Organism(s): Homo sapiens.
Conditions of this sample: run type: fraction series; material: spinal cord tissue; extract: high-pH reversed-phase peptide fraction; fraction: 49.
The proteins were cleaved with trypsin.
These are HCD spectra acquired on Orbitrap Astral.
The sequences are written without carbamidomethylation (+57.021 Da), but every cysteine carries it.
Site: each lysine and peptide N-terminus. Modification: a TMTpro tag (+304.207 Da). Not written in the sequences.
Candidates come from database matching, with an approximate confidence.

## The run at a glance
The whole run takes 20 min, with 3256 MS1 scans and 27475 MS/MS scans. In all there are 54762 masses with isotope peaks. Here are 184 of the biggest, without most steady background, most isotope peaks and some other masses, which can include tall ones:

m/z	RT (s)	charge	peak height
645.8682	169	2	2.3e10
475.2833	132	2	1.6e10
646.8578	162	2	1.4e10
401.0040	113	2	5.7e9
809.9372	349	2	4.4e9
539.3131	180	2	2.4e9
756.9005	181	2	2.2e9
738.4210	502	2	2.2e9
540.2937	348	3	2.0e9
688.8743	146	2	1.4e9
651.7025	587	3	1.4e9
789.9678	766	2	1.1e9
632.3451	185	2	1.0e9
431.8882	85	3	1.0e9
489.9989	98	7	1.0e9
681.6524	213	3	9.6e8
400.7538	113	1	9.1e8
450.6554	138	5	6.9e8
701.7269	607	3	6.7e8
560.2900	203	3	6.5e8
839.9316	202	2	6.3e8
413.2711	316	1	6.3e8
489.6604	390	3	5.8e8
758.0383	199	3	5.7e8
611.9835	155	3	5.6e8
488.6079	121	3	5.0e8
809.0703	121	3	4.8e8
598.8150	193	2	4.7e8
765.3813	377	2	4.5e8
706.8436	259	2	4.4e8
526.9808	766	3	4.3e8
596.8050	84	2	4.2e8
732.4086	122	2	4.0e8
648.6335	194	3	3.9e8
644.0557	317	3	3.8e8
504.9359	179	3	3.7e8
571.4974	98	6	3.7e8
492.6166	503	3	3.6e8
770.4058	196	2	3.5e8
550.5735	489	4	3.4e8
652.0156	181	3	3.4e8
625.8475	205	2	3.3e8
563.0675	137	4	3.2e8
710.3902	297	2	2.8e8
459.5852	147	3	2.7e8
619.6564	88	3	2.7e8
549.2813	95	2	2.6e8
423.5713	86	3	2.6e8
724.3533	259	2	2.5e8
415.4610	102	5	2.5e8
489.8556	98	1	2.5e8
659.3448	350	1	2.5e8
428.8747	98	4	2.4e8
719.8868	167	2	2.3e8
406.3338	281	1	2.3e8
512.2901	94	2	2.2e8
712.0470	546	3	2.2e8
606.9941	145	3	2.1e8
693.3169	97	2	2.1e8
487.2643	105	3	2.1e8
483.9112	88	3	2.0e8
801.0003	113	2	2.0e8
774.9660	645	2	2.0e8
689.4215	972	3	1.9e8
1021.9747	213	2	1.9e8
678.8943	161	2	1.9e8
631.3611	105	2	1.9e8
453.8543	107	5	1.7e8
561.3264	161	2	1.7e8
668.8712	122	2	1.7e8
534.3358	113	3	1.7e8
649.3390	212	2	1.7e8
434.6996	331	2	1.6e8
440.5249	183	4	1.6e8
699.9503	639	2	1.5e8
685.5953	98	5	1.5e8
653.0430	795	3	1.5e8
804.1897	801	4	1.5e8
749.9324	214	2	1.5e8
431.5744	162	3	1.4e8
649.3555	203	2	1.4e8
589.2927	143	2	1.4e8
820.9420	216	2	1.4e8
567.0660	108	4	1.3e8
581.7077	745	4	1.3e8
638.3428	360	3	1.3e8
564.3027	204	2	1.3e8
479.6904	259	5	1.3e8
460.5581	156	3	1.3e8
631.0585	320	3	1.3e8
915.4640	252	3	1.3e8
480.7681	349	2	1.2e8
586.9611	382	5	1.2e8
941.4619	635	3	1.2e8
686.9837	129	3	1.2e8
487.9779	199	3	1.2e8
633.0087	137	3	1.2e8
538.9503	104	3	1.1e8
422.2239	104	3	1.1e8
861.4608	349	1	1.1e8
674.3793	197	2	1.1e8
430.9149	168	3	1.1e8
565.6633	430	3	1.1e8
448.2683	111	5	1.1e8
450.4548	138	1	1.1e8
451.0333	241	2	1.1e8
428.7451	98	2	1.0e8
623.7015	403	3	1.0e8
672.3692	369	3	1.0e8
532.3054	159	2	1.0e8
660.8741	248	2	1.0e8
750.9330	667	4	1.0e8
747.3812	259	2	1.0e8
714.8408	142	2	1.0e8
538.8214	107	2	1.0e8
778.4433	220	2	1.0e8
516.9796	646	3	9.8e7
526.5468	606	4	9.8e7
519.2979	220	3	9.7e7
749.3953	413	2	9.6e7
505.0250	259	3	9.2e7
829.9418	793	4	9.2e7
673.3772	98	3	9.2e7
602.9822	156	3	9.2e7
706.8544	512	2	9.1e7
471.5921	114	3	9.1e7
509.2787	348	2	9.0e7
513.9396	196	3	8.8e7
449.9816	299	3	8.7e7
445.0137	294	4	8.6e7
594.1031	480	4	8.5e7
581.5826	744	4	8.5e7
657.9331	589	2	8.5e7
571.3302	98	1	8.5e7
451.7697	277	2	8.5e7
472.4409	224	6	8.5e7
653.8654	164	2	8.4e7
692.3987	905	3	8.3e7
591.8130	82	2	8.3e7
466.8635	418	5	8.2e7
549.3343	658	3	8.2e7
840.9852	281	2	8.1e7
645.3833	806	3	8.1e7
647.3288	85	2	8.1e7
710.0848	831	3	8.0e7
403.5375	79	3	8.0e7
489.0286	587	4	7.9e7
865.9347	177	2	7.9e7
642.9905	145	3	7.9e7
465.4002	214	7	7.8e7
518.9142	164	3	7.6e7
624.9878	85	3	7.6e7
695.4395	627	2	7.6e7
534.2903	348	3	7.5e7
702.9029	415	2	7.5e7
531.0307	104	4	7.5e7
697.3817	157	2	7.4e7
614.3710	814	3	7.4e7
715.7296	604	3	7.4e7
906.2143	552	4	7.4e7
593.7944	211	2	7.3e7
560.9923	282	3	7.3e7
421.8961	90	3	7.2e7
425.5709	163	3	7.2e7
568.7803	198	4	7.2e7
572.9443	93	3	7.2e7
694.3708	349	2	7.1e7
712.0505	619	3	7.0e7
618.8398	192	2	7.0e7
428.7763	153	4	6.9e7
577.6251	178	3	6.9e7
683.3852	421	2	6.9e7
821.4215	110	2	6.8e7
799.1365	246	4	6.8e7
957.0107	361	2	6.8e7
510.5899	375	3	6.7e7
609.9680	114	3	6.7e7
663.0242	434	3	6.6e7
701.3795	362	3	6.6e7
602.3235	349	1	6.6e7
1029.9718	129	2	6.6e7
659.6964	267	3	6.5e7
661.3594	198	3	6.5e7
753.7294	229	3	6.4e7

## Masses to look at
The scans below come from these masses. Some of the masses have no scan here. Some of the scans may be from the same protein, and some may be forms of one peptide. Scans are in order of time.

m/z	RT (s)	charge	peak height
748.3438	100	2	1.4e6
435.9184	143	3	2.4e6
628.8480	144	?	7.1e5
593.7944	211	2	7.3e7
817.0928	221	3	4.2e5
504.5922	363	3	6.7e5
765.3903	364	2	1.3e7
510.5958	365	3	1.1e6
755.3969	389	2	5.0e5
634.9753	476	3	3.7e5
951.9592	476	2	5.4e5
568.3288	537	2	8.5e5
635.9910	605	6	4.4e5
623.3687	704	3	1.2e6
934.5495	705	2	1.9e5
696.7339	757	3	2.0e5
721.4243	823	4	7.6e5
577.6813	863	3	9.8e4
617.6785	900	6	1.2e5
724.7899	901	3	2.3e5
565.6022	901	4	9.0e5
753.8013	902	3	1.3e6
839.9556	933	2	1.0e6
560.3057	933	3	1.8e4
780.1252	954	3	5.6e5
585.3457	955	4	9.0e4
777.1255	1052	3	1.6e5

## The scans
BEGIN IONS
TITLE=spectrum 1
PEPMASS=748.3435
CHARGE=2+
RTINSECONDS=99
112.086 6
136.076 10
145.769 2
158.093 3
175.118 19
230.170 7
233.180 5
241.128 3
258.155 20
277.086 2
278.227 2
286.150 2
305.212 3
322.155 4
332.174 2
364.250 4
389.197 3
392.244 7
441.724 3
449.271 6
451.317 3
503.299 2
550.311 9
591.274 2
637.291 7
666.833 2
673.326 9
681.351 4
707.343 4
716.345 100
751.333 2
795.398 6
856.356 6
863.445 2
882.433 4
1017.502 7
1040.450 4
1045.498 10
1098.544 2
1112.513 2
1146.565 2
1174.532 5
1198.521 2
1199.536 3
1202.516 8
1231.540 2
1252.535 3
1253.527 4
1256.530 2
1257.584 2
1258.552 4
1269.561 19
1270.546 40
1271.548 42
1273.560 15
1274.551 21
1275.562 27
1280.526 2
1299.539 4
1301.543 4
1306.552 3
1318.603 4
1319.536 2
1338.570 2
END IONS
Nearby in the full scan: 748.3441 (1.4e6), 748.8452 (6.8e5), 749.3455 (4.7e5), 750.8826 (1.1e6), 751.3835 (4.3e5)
Peaks accounted for: [(112.086, "immonium R-NH3"), (136.076, "immonium Y"), (158.093, "y1-NH3"), (175.118, "y1"), (258.155, "y2-CH4SO"), (305.212, "whole tag"), (322.155, "y2"), (364.250, "a1"), (392.244, "b1"), (449.271, "b2"), (550.311, "b3"), (637.291, "y5-CH4SO"), (681.351, "b4"), (716.345, "precursor-CH4SO++"), (751.333, "y6-CH4SO"), (795.398, "b5"), (882.433, "b6"), (1017.502, "a7"), (1040.450, "y9-CH4SO"), (1045.498, "b7"), (1174.532, "b8")]
Call: SGTMNSYEM(ox)R [99%]

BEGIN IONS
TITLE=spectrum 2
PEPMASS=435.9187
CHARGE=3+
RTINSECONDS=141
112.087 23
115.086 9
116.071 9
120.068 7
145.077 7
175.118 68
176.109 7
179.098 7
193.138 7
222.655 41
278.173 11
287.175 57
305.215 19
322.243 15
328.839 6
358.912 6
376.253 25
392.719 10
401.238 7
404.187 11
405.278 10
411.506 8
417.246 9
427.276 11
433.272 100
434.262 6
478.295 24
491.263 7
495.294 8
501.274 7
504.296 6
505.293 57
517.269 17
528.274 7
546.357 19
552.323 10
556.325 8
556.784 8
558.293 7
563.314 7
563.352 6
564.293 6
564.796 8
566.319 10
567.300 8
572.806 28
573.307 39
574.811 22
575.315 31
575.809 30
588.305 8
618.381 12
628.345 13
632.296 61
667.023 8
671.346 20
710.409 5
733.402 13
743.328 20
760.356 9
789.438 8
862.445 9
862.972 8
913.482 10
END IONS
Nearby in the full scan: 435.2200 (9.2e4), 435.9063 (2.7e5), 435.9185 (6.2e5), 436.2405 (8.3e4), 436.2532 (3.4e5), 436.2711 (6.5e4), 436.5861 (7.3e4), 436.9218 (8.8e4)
Peaks accounted for: [(112.087, "immonium R-NH3"), (175.118, "y1"), (222.655, "y3++"), (278.173, "y4-H2O++"), (287.175, "y4++"), (305.215, "whole tag"), (376.253, "b1"), (392.719, "y6-NH3++"), (427.276, "y3-NH3"), (505.293, "b2"), (556.325, "y4-NH3"), (566.319, "b7++"), (618.381, "b3"), (671.346, "y5-NH3"), (733.402, "b4"), (862.445, "b5"), (913.482, "y7-NH3")]
Call: AELDELRR [99%]

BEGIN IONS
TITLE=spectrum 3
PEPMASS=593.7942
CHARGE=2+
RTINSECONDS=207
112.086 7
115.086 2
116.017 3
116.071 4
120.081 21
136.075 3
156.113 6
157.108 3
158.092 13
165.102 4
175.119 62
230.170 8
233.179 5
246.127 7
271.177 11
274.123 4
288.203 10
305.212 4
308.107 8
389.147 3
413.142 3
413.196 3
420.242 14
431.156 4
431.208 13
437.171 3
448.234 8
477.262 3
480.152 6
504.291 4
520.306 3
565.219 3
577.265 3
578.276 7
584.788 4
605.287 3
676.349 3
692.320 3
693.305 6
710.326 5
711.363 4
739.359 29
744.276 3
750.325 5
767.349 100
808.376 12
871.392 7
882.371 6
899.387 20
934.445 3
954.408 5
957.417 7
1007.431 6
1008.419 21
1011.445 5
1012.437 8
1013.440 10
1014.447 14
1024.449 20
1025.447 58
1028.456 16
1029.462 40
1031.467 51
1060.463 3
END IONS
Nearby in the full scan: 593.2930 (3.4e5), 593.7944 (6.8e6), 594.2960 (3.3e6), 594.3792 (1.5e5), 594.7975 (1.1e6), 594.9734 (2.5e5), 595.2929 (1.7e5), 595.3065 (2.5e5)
Peaks accounted for: [(112.086, "immonium R-NH3"), (120.081, "immonium F"), (157.108, "y1-H2O"), (158.092, "y1-NH3"), (175.119, "y1"), (246.127, "int CI-CO"), (271.177, "y2-NH3"), (274.123, "int CI"), (288.203, "y2"), (305.212, "whole tag"), (308.107, "int FC"), (420.242, "b1"), (431.208, "y3-NH3"), (448.234, "y3"), (477.262, "b2"), (480.152, "int GDFC"), (578.276, "y4-NH3"), (584.788, "precursor-H2O++"), (692.320, "y5-H2O"), (693.305, "y5-NH3"), (710.326, "y5"), (711.363, "a4"), (739.359, "b4"), (750.325, "y6-NH3"), (767.349, "y6"), (871.392, "a5"), (899.387, "b5")]
Call: DGDFCIR [95%]

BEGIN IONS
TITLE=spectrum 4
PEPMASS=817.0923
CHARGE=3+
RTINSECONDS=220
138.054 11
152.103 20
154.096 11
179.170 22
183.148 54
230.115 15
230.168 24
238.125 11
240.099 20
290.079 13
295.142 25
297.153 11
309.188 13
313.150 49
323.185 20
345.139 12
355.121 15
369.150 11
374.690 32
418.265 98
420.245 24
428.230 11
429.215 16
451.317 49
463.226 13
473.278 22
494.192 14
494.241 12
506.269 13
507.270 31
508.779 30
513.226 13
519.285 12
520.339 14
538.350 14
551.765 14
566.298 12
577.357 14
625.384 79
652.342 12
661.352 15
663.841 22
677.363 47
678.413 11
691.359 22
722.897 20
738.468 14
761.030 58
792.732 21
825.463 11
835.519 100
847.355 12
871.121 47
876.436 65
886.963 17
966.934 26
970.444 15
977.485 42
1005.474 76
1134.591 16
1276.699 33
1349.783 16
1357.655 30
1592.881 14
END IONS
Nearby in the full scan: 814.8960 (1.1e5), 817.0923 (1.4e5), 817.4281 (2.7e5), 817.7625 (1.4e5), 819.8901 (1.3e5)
Peaks accounted for: [(295.142, "int PSQ-H2O"), (313.150, "int PSQ"), (345.139, "int SQE"), (418.265, "y5++"), (420.245, "b1"), (451.317, "y1"), (507.270, "b2"), (520.339, "y2-H2O"), (538.350, "y2"), (625.384, "y3"), (691.359, "b4"), (722.897, "y11++"), (738.468, "y4"), (835.519, "y5"), (876.436, "b6"), (977.485, "a7"), (1005.474, "b7"), (1276.699, "y9"), (1357.655, "b11")]
Call: DSPSGQEPAPSQEPLSSK [99%]

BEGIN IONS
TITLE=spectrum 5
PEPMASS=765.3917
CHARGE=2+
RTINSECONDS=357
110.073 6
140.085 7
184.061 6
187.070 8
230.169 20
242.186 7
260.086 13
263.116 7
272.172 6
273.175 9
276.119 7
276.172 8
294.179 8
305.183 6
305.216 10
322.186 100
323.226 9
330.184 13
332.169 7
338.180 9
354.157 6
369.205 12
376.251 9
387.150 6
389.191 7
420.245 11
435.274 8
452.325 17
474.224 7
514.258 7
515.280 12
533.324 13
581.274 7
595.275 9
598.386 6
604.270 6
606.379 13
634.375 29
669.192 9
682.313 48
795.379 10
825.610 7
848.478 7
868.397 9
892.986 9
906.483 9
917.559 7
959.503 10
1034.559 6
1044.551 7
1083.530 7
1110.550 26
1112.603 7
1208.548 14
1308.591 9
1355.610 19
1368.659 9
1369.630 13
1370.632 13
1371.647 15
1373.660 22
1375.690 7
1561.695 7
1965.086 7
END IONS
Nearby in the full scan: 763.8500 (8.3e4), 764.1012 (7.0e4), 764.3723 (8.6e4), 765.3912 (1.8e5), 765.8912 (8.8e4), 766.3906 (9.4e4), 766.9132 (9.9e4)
Peaks accounted for: [(305.216, "whole tag"), (322.186, "y2"), (420.245, "b1"), (533.324, "b2"), (581.274, "y5"), (682.313, "y6"), (848.478, "b5"), (1110.550, "y10")]
Call: DIISDTSGDFR [98%]

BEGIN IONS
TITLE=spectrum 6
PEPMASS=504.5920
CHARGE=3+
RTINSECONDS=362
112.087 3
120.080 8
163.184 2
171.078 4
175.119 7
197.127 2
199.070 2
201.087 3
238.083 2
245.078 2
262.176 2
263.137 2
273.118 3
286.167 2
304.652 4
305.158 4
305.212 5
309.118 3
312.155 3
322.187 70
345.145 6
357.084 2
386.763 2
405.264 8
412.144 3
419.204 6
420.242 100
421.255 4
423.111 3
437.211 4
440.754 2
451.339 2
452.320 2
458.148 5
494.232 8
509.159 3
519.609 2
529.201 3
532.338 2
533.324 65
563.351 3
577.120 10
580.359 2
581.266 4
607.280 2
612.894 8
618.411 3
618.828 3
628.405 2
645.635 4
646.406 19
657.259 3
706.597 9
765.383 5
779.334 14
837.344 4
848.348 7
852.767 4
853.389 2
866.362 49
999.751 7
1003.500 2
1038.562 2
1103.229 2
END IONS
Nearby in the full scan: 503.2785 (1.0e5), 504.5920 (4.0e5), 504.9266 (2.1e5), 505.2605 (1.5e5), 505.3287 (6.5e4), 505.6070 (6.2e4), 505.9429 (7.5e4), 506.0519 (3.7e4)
Compared with scan 5, the neutral mass is about 18.01 Da lighter. Recurring here: that scan's b1, b2, y2 and y5.
Peaks accounted for: [(112.087, "immonium R-NH3"), (120.080, "immonium F"), (171.078, "int T(-h2o)S"), (175.119, "y1"), (199.070, "int DT(-h2o)"), (305.158, "y2-NH3"), (305.212, "whole tag"), (322.187, "y2"), (419.204, "y3-H2O"), (420.242, "b1"), (437.211, "y3"), (494.232, "y4"), (533.324, "b2"), (581.266, "y5"), (618.411, "a3"), (628.405, "b3-H2O"), (646.406, "b3"), (779.334, "y7"), (848.348, "y8-H2O"), (866.362, "y8")]
Call: DIISDT(-h2o)SGDFR [55%]; else DIISD(-h2o)TSGDFR [25%]; else DIIS(-h2o)DTSGDFR [5%]
Same sequence; the site is what is uncertain.

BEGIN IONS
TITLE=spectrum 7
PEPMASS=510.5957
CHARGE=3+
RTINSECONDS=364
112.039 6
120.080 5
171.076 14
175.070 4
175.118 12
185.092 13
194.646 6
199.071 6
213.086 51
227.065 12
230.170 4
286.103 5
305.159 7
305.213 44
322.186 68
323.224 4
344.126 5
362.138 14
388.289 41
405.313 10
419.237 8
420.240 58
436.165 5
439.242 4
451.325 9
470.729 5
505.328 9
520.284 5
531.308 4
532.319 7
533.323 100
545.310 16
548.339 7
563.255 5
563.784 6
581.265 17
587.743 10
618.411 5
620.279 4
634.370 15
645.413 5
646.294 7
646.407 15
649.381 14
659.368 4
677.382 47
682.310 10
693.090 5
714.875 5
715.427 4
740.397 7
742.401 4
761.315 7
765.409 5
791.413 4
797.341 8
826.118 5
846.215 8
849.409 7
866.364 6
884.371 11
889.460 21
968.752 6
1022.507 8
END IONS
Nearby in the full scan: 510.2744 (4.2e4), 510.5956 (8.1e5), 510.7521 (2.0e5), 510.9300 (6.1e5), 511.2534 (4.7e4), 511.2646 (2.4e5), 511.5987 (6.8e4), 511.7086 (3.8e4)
Same neutral mass as scan 5, in a different charge state and at about the same time. Recurring here: that scan's b1, b2, y2, y5 and y6.
Peaks accounted for: [(120.080, "immonium F"), (175.118, "y1"), (305.159, "y2-NH3"), (305.213, "whole tag"), (322.186, "y2"), (420.240, "b1"), (505.328, "a2"), (533.323, "b2"), (563.255, "y5-H2O"), (581.265, "y5"), (618.411, "a3"), (646.407, "b3"), (682.310, "y6"), (715.427, "b4-H2O"), (797.341, "y7"), (866.364, "y8-H2O"), (884.371, "y8")]
Call: DIISDTSGDFR [99%]

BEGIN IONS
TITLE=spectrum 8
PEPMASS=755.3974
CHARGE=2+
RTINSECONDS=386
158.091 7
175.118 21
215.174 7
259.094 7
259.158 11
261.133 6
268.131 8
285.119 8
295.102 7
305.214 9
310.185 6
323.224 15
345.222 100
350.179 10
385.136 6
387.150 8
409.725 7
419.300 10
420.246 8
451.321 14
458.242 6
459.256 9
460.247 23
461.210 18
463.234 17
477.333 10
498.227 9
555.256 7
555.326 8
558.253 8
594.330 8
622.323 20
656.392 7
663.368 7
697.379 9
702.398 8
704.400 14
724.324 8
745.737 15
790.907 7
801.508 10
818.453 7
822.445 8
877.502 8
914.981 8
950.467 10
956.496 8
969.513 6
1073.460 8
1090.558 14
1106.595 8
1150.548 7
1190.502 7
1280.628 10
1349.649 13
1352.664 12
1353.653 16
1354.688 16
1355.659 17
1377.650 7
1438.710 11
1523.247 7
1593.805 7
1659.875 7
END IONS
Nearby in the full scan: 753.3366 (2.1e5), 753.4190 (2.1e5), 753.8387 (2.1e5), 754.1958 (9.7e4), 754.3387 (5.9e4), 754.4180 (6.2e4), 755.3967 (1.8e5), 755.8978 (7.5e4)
Peaks accounted for: [(158.091, "y1-NH3"), (175.118, "y1"), (305.214, "whole tag"), (345.222, "y3"), (387.150, "int VDDG"), (420.246, "b1"), (460.247, "y4"), (558.253, "y5-NH3"), (594.330, "a3"), (622.323, "b3"), (818.453, "b5-H2O"), (1090.558, "y10")]
Call: DAMITVDDGIR [99%]

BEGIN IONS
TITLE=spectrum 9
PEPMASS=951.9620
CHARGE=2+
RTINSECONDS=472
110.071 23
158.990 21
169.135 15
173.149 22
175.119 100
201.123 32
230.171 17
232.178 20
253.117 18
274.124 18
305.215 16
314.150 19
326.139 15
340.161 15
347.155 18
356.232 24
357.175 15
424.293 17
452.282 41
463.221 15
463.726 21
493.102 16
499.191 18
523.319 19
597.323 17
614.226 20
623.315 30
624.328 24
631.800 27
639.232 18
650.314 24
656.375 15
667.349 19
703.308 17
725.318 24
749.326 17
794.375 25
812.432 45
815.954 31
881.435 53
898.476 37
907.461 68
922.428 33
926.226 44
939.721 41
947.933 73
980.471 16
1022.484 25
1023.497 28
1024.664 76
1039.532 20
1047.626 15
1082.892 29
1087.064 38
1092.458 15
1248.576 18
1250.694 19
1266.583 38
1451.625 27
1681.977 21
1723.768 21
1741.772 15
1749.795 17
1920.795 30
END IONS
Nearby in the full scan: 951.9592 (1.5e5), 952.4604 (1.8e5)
Peaks accounted for: [(175.119, "y1"), (305.215, "whole tag"), (424.293, "a1"), (452.282, "b1"), (523.319, "b2"), (623.315, "y5"), (794.375, "y7"), (881.435, "b5"), (907.461, "y8"), (1022.484, "y9"), (1451.625, "y13")]
Call: FADQDDIGNVSFDR [99%]

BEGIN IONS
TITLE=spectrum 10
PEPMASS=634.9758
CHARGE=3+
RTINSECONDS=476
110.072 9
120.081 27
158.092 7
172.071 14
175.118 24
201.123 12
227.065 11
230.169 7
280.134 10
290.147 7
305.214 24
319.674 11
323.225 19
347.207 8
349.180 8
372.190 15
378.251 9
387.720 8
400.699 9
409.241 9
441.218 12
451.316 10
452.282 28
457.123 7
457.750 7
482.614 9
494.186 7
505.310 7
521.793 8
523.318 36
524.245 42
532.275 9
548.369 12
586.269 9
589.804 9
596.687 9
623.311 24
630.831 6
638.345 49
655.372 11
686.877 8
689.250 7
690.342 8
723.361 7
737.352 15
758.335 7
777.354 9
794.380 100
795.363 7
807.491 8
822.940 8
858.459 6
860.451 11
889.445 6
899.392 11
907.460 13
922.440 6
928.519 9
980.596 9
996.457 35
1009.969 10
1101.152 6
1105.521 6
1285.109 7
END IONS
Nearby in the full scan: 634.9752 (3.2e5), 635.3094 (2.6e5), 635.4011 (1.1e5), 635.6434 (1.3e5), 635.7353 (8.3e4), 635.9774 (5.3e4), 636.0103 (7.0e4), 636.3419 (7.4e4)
Same neutral mass as scan 9, at another charge and at about the same time. Shared peaks include scan 9's b1, b2, y1, y5, y7 and y8.
Peaks accounted for: [(120.081, "immonium F"), (158.092, "y1-NH3"), (172.071, "int GN"), (175.118, "y1"), (290.147, "y2"), (305.214, "whole tag"), (452.282, "b1"), (505.310, "b2-H2O"), (523.318, "b2"), (524.245, "y4"), (623.311, "y5"), (638.345, "b3"), (737.352, "y6"), (777.354, "y7-NH3"), (794.380, "y7"), (889.445, "y8-H2O"), (907.460, "y8"), (996.457, "b6")]
Call: FADQDDIGNVSFDR [99%]

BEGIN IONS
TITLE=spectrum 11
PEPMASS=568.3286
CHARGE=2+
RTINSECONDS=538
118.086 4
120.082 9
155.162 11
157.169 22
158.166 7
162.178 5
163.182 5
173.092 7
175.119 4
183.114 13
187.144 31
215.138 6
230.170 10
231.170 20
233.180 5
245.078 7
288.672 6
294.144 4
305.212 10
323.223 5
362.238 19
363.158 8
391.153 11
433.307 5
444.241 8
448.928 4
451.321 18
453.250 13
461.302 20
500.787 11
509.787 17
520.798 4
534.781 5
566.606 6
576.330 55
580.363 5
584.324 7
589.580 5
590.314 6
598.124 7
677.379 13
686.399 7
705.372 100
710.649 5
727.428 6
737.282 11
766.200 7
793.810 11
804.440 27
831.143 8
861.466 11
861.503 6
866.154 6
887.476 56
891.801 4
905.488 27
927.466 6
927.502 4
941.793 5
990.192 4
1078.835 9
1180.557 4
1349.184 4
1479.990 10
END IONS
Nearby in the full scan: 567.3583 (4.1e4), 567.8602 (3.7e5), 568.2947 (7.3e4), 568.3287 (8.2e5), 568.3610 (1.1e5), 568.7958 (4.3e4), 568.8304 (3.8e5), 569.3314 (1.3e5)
Peaks accounted for: [(118.086, "y1"), (187.144, "int TI-CO"), (215.138, "int TI"), (231.170, "y2"), (245.078, "int DE"), (305.212, "whole tag"), (362.238, "b1"), (433.307, "a2"), (461.302, "b2"), (576.330, "b3"), (677.379, "a4"), (705.372, "b4"), (804.440, "b5"), (887.476, "b6-H2O"), (905.488, "b6")]
Call: GVDEVTIV [99%]

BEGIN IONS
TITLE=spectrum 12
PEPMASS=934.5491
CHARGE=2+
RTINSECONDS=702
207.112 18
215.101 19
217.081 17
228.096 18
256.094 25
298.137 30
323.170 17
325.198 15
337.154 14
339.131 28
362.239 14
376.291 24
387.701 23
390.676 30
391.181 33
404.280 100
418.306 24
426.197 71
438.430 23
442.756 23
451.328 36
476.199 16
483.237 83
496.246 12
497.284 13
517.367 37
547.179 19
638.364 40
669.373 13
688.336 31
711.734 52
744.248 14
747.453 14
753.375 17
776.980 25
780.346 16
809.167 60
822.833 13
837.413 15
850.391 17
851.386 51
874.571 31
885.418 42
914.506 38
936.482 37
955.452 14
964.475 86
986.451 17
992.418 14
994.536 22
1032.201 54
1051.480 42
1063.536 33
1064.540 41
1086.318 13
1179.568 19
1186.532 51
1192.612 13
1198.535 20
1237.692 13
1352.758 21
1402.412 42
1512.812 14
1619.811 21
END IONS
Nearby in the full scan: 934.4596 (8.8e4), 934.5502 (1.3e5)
Peaks accounted for: [(376.291, "a1"), (404.280, "b1"), (451.328, "y1"), (517.367, "b2"), (874.571, "b5"), (994.536, "y6")]
Call: VIPLFTPQCGK [90%]

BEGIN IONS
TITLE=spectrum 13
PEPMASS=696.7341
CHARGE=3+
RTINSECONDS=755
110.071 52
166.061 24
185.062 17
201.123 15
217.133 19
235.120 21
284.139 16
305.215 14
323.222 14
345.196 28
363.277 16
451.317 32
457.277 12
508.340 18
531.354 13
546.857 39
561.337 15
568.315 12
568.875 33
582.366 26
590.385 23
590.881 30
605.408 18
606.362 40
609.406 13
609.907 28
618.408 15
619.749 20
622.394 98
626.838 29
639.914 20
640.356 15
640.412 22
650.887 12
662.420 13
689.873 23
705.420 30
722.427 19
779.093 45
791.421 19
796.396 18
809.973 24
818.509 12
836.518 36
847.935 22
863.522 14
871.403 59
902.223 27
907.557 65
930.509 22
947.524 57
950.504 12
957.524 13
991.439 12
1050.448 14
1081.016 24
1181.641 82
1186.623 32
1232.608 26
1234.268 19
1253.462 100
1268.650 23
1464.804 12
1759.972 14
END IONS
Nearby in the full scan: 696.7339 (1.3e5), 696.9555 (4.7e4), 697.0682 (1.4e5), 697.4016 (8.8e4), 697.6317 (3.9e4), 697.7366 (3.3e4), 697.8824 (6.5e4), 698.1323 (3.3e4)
Peaks accounted for: [(110.071, "immonium H"), (305.215, "whole tag"), (622.394, "b3"), (626.838, "y11++"), (705.420, "b4-H2O"), (818.509, "b5-H2O"), (836.518, "b5"), (907.557, "b6"), (930.509, "y8-NH3"), (947.524, "y8"), (1181.641, "y10")]
Call: FGLTLAPHPFNITISR [90%]

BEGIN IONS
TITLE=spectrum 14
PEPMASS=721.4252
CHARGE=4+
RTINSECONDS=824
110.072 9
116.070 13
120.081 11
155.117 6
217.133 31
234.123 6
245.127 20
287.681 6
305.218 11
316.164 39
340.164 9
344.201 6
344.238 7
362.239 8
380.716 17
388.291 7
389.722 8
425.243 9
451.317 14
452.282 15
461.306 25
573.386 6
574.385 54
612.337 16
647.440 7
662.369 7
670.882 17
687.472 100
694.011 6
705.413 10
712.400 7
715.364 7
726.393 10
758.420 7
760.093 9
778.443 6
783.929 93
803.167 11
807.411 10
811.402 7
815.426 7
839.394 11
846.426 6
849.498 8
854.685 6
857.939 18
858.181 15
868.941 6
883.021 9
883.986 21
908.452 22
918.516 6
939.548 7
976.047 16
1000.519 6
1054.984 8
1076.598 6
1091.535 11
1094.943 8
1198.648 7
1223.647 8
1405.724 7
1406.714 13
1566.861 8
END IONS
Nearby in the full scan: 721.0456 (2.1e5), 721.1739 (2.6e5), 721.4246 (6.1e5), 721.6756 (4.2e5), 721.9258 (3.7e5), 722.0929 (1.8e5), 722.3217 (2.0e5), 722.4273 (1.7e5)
Peaks accounted for: [(116.070, "y1"), (120.081, "immonium F"), (217.133, "int PF-CO"), (245.127, "int PF"), (316.164, "int PFA"), (362.239, "b1"), (461.306, "b2"), (574.385, "b3"), (662.369, "y10-NH3++"), (670.882, "y10++"), (687.472, "b4"), (726.393, "y11-H2O++"), (783.929, "y12++"), (811.402, "y8"), (883.986, "y14++"), (908.452, "y9"), (976.047, "y16++"), (1566.861, "y12")]
Call: GVLIPFALSLPEKPPRGEQGAP at M+1 [99%]

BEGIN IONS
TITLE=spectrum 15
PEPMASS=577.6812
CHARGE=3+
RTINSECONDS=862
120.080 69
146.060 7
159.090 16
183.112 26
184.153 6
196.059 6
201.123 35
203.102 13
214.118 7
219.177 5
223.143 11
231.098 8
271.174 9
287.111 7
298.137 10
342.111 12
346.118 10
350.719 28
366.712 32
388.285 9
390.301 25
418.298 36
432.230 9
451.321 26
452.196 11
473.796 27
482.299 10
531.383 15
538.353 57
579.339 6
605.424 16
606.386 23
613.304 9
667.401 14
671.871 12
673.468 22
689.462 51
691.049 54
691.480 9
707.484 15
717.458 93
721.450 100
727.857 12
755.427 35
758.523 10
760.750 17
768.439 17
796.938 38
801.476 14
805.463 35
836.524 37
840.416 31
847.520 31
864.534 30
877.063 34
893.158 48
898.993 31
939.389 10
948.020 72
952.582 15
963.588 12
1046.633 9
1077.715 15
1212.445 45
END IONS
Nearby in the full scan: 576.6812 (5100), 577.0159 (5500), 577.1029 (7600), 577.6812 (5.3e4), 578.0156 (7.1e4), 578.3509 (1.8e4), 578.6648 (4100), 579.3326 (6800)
Peaks accounted for: [(120.080, "immonium F"), (159.090, "immonium W"), (390.301, "a1"), (418.298, "b1"), (451.321, "y1"), (531.383, "b2"), (538.353, "y2"), (667.401, "y3"), (689.462, "a3"), (717.458, "b3"), (768.439, "y4"), (864.534, "b4"), (963.588, "b5"), (1046.633, "b6-H2O")]
Call: LLWFVTESK [99%]

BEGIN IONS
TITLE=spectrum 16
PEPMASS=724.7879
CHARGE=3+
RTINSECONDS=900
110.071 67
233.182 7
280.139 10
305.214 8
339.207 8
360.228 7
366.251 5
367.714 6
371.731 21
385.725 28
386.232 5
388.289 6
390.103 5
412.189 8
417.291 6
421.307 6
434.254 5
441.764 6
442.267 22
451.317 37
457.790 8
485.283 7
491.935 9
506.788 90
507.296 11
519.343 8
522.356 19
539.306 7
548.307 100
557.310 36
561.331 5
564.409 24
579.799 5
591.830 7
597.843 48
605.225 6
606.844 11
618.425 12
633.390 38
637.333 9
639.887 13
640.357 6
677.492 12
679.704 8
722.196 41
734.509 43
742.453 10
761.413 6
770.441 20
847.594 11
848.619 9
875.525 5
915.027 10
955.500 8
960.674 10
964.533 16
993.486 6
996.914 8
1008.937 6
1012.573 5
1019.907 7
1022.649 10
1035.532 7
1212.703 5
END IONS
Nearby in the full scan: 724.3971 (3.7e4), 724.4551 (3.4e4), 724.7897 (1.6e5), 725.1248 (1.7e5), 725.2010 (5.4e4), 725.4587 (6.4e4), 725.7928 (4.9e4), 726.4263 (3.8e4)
Peaks accounted for: [(110.071, "immonium H"), (305.214, "whole tag"), (385.725, "b5++"), (442.267, "b6++"), (451.317, "y1"), (506.788, "b7++"), (548.307, "b8-H2O++"), (557.310, "b8++"), (564.409, "y2"), (597.843, "b9-H2O++"), (606.844, "b9++"), (633.390, "b4"), (677.492, "y3"), (734.509, "y4"), (742.453, "a5"), (770.441, "b5"), (847.594, "y5"), (960.674, "y6"), (1012.573, "b7"), (1212.703, "b9")]
Call: ALSGHLETVILGLLK [99%]

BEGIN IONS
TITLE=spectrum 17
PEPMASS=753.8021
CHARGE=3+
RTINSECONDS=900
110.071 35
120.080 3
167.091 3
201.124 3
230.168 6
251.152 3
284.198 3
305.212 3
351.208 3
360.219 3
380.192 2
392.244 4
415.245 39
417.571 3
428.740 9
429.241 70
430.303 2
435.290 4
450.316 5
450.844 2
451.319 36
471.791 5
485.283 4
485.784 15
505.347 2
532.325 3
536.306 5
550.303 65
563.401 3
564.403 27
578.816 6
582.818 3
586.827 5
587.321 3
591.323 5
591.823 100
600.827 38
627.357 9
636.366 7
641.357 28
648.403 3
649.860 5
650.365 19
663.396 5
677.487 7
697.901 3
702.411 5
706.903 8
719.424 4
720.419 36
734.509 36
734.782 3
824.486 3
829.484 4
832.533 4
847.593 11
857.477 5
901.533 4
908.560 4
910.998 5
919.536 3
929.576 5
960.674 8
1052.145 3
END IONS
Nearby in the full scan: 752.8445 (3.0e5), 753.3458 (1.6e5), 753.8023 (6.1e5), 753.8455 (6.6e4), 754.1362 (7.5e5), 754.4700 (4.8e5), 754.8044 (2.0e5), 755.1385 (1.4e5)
Relative to scan 16, this peptide measures about 87.04 Da heavier. The two peak together, so the shorter may have broken off the longer in the ion source. The peaks in common include scan 16's y1, y2, y3, y4, y5 and y6. Moved by the same mass, divided by the ion's charge: that scan's b4 to 720.419 (b5 here), b5 to 857.477 (b6 here), b5++ to 429.241 (b6++ here), b6++ to 485.784 (b7++ here), b7++ to 550.303 (b8++ here).
Peaks accounted for: [(110.071, "immonium H"), (201.124, "int LS"), (251.152, "int HL"), (284.198, "int ILG"), (305.212, "whole tag"), (380.192, "int HLE"), (392.244, "b1"), (429.241, "b6++"), (435.290, "a2"), (451.319, "y1"), (485.784, "b7++"), (550.303, "b8++"), (564.403, "y2"), (591.823, "b9-H2O++"), (600.827, "b9++"), (641.357, "b10-H2O++"), (650.365, "b10++"), (663.396, "b4"), (677.487, "y3"), (697.901, "b11-H2O++"), (702.411, "b5-H2O"), (706.903, "b11++"), (720.419, "b5"), (734.509, "y4"), (829.484, "a6"), (847.593, "y5"), (857.477, "b6"), (960.674, "y6")]
Call: SALSGHLETVILGLLK [99%]

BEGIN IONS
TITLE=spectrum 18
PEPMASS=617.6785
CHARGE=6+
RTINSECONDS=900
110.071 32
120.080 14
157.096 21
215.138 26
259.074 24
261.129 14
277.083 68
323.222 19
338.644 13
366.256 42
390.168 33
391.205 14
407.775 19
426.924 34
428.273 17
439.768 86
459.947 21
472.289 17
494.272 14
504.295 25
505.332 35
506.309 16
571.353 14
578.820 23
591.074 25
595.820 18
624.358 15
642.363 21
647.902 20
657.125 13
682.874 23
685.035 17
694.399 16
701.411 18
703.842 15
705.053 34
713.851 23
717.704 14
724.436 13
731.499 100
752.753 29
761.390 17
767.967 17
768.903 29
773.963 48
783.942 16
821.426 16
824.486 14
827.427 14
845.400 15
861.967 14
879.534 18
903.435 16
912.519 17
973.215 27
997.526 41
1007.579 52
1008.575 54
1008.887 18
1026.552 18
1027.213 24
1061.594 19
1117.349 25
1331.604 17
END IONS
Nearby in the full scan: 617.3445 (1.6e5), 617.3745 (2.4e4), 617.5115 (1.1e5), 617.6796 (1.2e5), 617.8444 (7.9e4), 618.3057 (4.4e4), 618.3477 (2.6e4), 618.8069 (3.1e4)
Peaks accounted for: no ion series assigned
Call: none found

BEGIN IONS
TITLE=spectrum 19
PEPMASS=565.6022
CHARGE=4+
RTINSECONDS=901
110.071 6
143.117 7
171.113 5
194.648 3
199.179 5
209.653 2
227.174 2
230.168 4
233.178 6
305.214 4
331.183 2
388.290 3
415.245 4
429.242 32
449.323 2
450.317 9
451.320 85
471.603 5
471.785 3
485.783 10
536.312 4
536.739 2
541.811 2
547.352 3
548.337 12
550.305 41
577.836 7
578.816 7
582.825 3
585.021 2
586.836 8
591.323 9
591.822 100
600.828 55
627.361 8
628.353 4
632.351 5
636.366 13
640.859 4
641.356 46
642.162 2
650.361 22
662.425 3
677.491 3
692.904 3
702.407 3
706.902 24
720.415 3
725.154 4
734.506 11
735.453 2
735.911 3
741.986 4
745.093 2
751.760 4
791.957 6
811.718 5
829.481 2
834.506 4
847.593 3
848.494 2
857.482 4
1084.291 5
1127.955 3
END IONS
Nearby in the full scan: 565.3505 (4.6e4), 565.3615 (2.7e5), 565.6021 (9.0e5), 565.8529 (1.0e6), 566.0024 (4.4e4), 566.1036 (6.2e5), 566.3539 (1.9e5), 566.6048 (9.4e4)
The same neutral mass as scan 17, at another charge and at about the same time. Shared peaks include scan 17's b8++, b9++, b10++, b11++, y1, y3, y4 and y5.
Peaks accounted for: [(110.071, "immonium H"), (143.117, "int LG-CO"), (171.113, "int LG"), (199.179, "int IL-CO"), (227.174, "int IL"), (305.214, "whole tag"), (429.242, "b6++"), (451.320, "y1"), (485.783, "b7++"), (550.305, "b8++"), (591.822, "b9-H2O++"), (600.828, "b9++"), (641.356, "b10-H2O++"), (650.361, "b10++"), (677.491, "y3"), (702.407, "b5-H2O"), (706.902, "b11++"), (720.415, "b5"), (734.506, "y4"), (791.957, "b13++"), (829.481, "a6"), (847.593, "y5"), (848.494, "b14++"), (857.482, "b6")]
Call: SALSGHLETVILGLLK [99%]

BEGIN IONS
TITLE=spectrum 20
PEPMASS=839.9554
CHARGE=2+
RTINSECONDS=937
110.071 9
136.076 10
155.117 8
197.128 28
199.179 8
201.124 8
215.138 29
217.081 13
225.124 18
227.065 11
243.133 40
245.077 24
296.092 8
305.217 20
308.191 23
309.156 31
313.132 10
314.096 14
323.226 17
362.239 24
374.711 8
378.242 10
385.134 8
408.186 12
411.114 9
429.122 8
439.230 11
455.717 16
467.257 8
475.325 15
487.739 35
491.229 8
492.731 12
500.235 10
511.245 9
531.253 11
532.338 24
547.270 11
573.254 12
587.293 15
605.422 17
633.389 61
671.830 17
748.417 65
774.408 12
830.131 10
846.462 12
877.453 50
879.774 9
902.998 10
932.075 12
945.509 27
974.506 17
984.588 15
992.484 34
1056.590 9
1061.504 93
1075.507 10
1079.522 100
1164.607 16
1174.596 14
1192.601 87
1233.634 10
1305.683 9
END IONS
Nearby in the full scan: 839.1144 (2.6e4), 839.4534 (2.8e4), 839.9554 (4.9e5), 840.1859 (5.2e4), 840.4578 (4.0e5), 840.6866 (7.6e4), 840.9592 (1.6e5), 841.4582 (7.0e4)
Peaks accounted for: [(201.124, "int SL"), (215.138, "int IE-CO"), (217.081, "int TD"), (225.124, "int IE-H2O"), (227.065, "int DE-H2O"), (243.133, "int IE"), (245.077, "int DE"), (305.217, "whole tag"), (362.239, "b1"), (475.325, "b2"), (532.338, "b3"), (633.389, "b4"), (748.417, "b5"), (877.453, "b6"), (992.484, "b7"), (1061.504, "b8-H2O"), (1079.522, "b8"), (1164.607, "a9"), (1174.596, "b9-H2O"), (1192.601, "b9"), (1305.683, "b10")]
Call: GLGTDEDSLIEII [98%]

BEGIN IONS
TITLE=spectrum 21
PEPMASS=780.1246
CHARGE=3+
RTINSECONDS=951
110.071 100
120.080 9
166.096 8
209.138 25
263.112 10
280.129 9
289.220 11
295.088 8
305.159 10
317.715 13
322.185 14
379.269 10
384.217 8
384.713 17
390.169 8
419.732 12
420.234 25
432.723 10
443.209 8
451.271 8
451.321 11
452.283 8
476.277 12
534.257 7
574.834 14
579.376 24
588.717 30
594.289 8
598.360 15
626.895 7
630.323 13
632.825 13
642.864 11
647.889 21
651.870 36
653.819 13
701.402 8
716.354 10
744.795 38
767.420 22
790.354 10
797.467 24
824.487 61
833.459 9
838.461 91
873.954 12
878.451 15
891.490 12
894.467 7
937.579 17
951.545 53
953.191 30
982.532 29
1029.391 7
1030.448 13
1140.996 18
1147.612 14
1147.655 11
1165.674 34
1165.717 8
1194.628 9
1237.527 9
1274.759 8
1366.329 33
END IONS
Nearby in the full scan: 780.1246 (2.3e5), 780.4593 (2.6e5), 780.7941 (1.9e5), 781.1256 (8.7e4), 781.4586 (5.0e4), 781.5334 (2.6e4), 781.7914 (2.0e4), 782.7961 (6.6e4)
Peaks accounted for: [(110.071, "immonium H"), (120.080, "immonium F"), (451.321, "y1"), (452.283, "b1"), (642.864, "b9-H2O++"), (651.870, "b9++"), (701.402, "b10++"), (767.420, "b4"), (797.467, "b12-H2O++"), (824.487, "y4"), (838.461, "b5"), (937.579, "y5"), (951.545, "b6"), (1147.655, "b8-H2O"), (1165.674, "b8"), (1274.759, "y8")]
Call: FSLDALITHVLPFEK [99%]

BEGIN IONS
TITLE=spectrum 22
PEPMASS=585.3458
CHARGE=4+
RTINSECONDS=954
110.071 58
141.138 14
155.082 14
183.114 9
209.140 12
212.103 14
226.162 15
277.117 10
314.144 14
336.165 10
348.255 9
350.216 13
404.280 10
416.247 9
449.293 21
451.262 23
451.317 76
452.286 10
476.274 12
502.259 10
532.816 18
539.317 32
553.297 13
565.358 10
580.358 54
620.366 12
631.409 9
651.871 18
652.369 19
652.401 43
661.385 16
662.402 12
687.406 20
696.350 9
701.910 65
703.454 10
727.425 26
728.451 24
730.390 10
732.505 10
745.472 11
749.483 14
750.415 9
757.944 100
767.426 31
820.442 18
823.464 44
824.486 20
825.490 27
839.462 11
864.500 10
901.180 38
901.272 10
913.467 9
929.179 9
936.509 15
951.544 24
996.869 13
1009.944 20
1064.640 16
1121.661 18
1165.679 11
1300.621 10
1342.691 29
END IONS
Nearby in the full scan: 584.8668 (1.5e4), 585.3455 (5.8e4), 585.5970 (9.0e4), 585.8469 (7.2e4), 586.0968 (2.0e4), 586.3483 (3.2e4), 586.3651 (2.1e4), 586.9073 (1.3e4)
The same neutral mass as scan 21, in a different charge state and at about the same time. Recurring here: scan 21's b1, b4, b6, b8, b9++, y1 and y4.
Peaks accounted for: [(110.071, "immonium H"), (226.162, "y1++"), (277.117, "int FE"), (350.216, "int HVL"), (451.317, "y1"), (452.286, "b1"), (539.317, "b2"), (580.358, "y2"), (651.871, "b9++"), (652.369, "b9++ 13C"), (652.401, "b3"), (727.425, "y3"), (757.944, "b11++"), (767.426, "b4"), (820.442, "b5-H2O"), (824.486, "y4"), (951.544, "b6"), (1064.640, "b7"), (1165.679, "b8")]
Call: FSLDALITHVLPFEK [99%]

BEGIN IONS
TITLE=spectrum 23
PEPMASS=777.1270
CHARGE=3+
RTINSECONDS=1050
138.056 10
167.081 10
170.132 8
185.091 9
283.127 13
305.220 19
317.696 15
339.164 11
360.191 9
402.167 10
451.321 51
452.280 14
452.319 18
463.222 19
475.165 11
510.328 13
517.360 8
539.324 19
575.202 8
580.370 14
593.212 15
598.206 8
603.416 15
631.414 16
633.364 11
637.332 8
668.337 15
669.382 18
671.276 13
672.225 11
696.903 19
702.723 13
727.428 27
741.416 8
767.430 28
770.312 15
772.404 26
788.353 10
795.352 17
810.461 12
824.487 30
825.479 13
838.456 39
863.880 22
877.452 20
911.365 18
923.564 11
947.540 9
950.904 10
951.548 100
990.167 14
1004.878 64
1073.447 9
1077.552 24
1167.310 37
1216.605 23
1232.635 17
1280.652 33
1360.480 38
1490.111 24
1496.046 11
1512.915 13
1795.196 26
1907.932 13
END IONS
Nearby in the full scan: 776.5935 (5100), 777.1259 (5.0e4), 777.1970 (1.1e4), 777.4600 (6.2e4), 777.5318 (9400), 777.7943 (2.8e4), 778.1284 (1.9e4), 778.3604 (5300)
Peaks accounted for: [(451.321, "y1"), (452.280, "b1"), (539.324, "b2"), (580.370, "y2"), (633.364, "y8++"), (727.428, "y3"), (767.430, "b4"), (824.487, "y4"), (838.456, "b5"), (951.548, "b6")]
Call: FSLDALITNILPFEK [99%]

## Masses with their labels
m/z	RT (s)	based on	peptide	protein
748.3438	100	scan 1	SGTMNSYEM(ox)R	CAPN2
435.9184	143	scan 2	AELDELRR	HIP1
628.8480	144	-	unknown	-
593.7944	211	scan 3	DGDFCIR	CAPN2
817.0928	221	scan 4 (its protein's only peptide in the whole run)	DSPSGQEPAPSQEPLSSK	RGS3 (rests on one peptide)
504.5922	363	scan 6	DIISDT(-h2o)SGDFR (site uncertain)	ANXA2 (or a close relative)
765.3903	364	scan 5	DIISDTSGDFR	ANXA2 (or a close relative)
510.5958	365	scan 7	DIISDTSGDFR	ANXA2 (or a close relative)
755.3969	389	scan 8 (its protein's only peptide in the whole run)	DAMITVDDGIR	EPS8 (rests on one peptide)
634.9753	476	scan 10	FADQDDIGNVSFDR	PPP6R3
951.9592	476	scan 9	FADQDDIGNVSFDR	PPP6R3
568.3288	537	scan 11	GVDEVTIV	ANXA2 (or a close relative)
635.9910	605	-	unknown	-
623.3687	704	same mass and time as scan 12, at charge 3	VIPLFTPQCGK	ADH1B (or a close relative)
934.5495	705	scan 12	VIPLFTPQCGK	ADH1B (or a close relative)
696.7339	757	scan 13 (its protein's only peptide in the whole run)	FGLTLAPHPFNITISR	CYP2U1 (rests on one peptide)
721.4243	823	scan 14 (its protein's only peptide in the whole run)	GVLIPFALSLPEKPPRGEQGAP at M+1	KBTBD11 (rests on one peptide)
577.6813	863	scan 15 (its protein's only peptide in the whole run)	LLWFVTESK	DIP2C (rests on one peptide)
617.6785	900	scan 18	unknown	-
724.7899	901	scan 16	ALSGHLETVILGLLK	ANXA2 (or a close relative)
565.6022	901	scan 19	SALSGHLETVILGLLK	ANXA2 (or a close relative)
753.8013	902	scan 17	SALSGHLETVILGLLK	ANXA2 (or a close relative)
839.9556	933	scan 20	GLGTDEDSLIEII	ANXA2 (or a close relative)
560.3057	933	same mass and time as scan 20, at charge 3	GLGTDEDSLIEII	ANXA2 (or a close relative)
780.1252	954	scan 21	FSLDALITHVLPFEK	ADH1B (or a close relative)
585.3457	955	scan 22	FSLDALITHVLPFEK	ADH1B (or a close relative)
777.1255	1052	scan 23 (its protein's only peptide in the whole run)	FSLDALITNILPFEK	ADH1C (rests on one peptide)

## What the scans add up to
- Scans 1 and 3: 2 peptides of Calpain-2 catalytic subunit (CAPN2, P17655). These scans cover residues 494-500 and 619-628 of its 700 residues.
- Scans 5, 6, 7, 11, 16, 17, 19 and 20: 5 peptides of Annexin A2 (ANXA2, P07355). These scans cover residues 50-57, 89-104, 120-132 and 158-168 of its 339 residues. Each could also come from a close relative.
- Scans 12, 21 and 22: 2 peptides of All-trans-retinol dehydrogenase [NAD(+)] ADH1B (ADH1B, P00325). These scans cover residues 90-100 and 341-355 of its 375 residues. Each could also come from a close relative.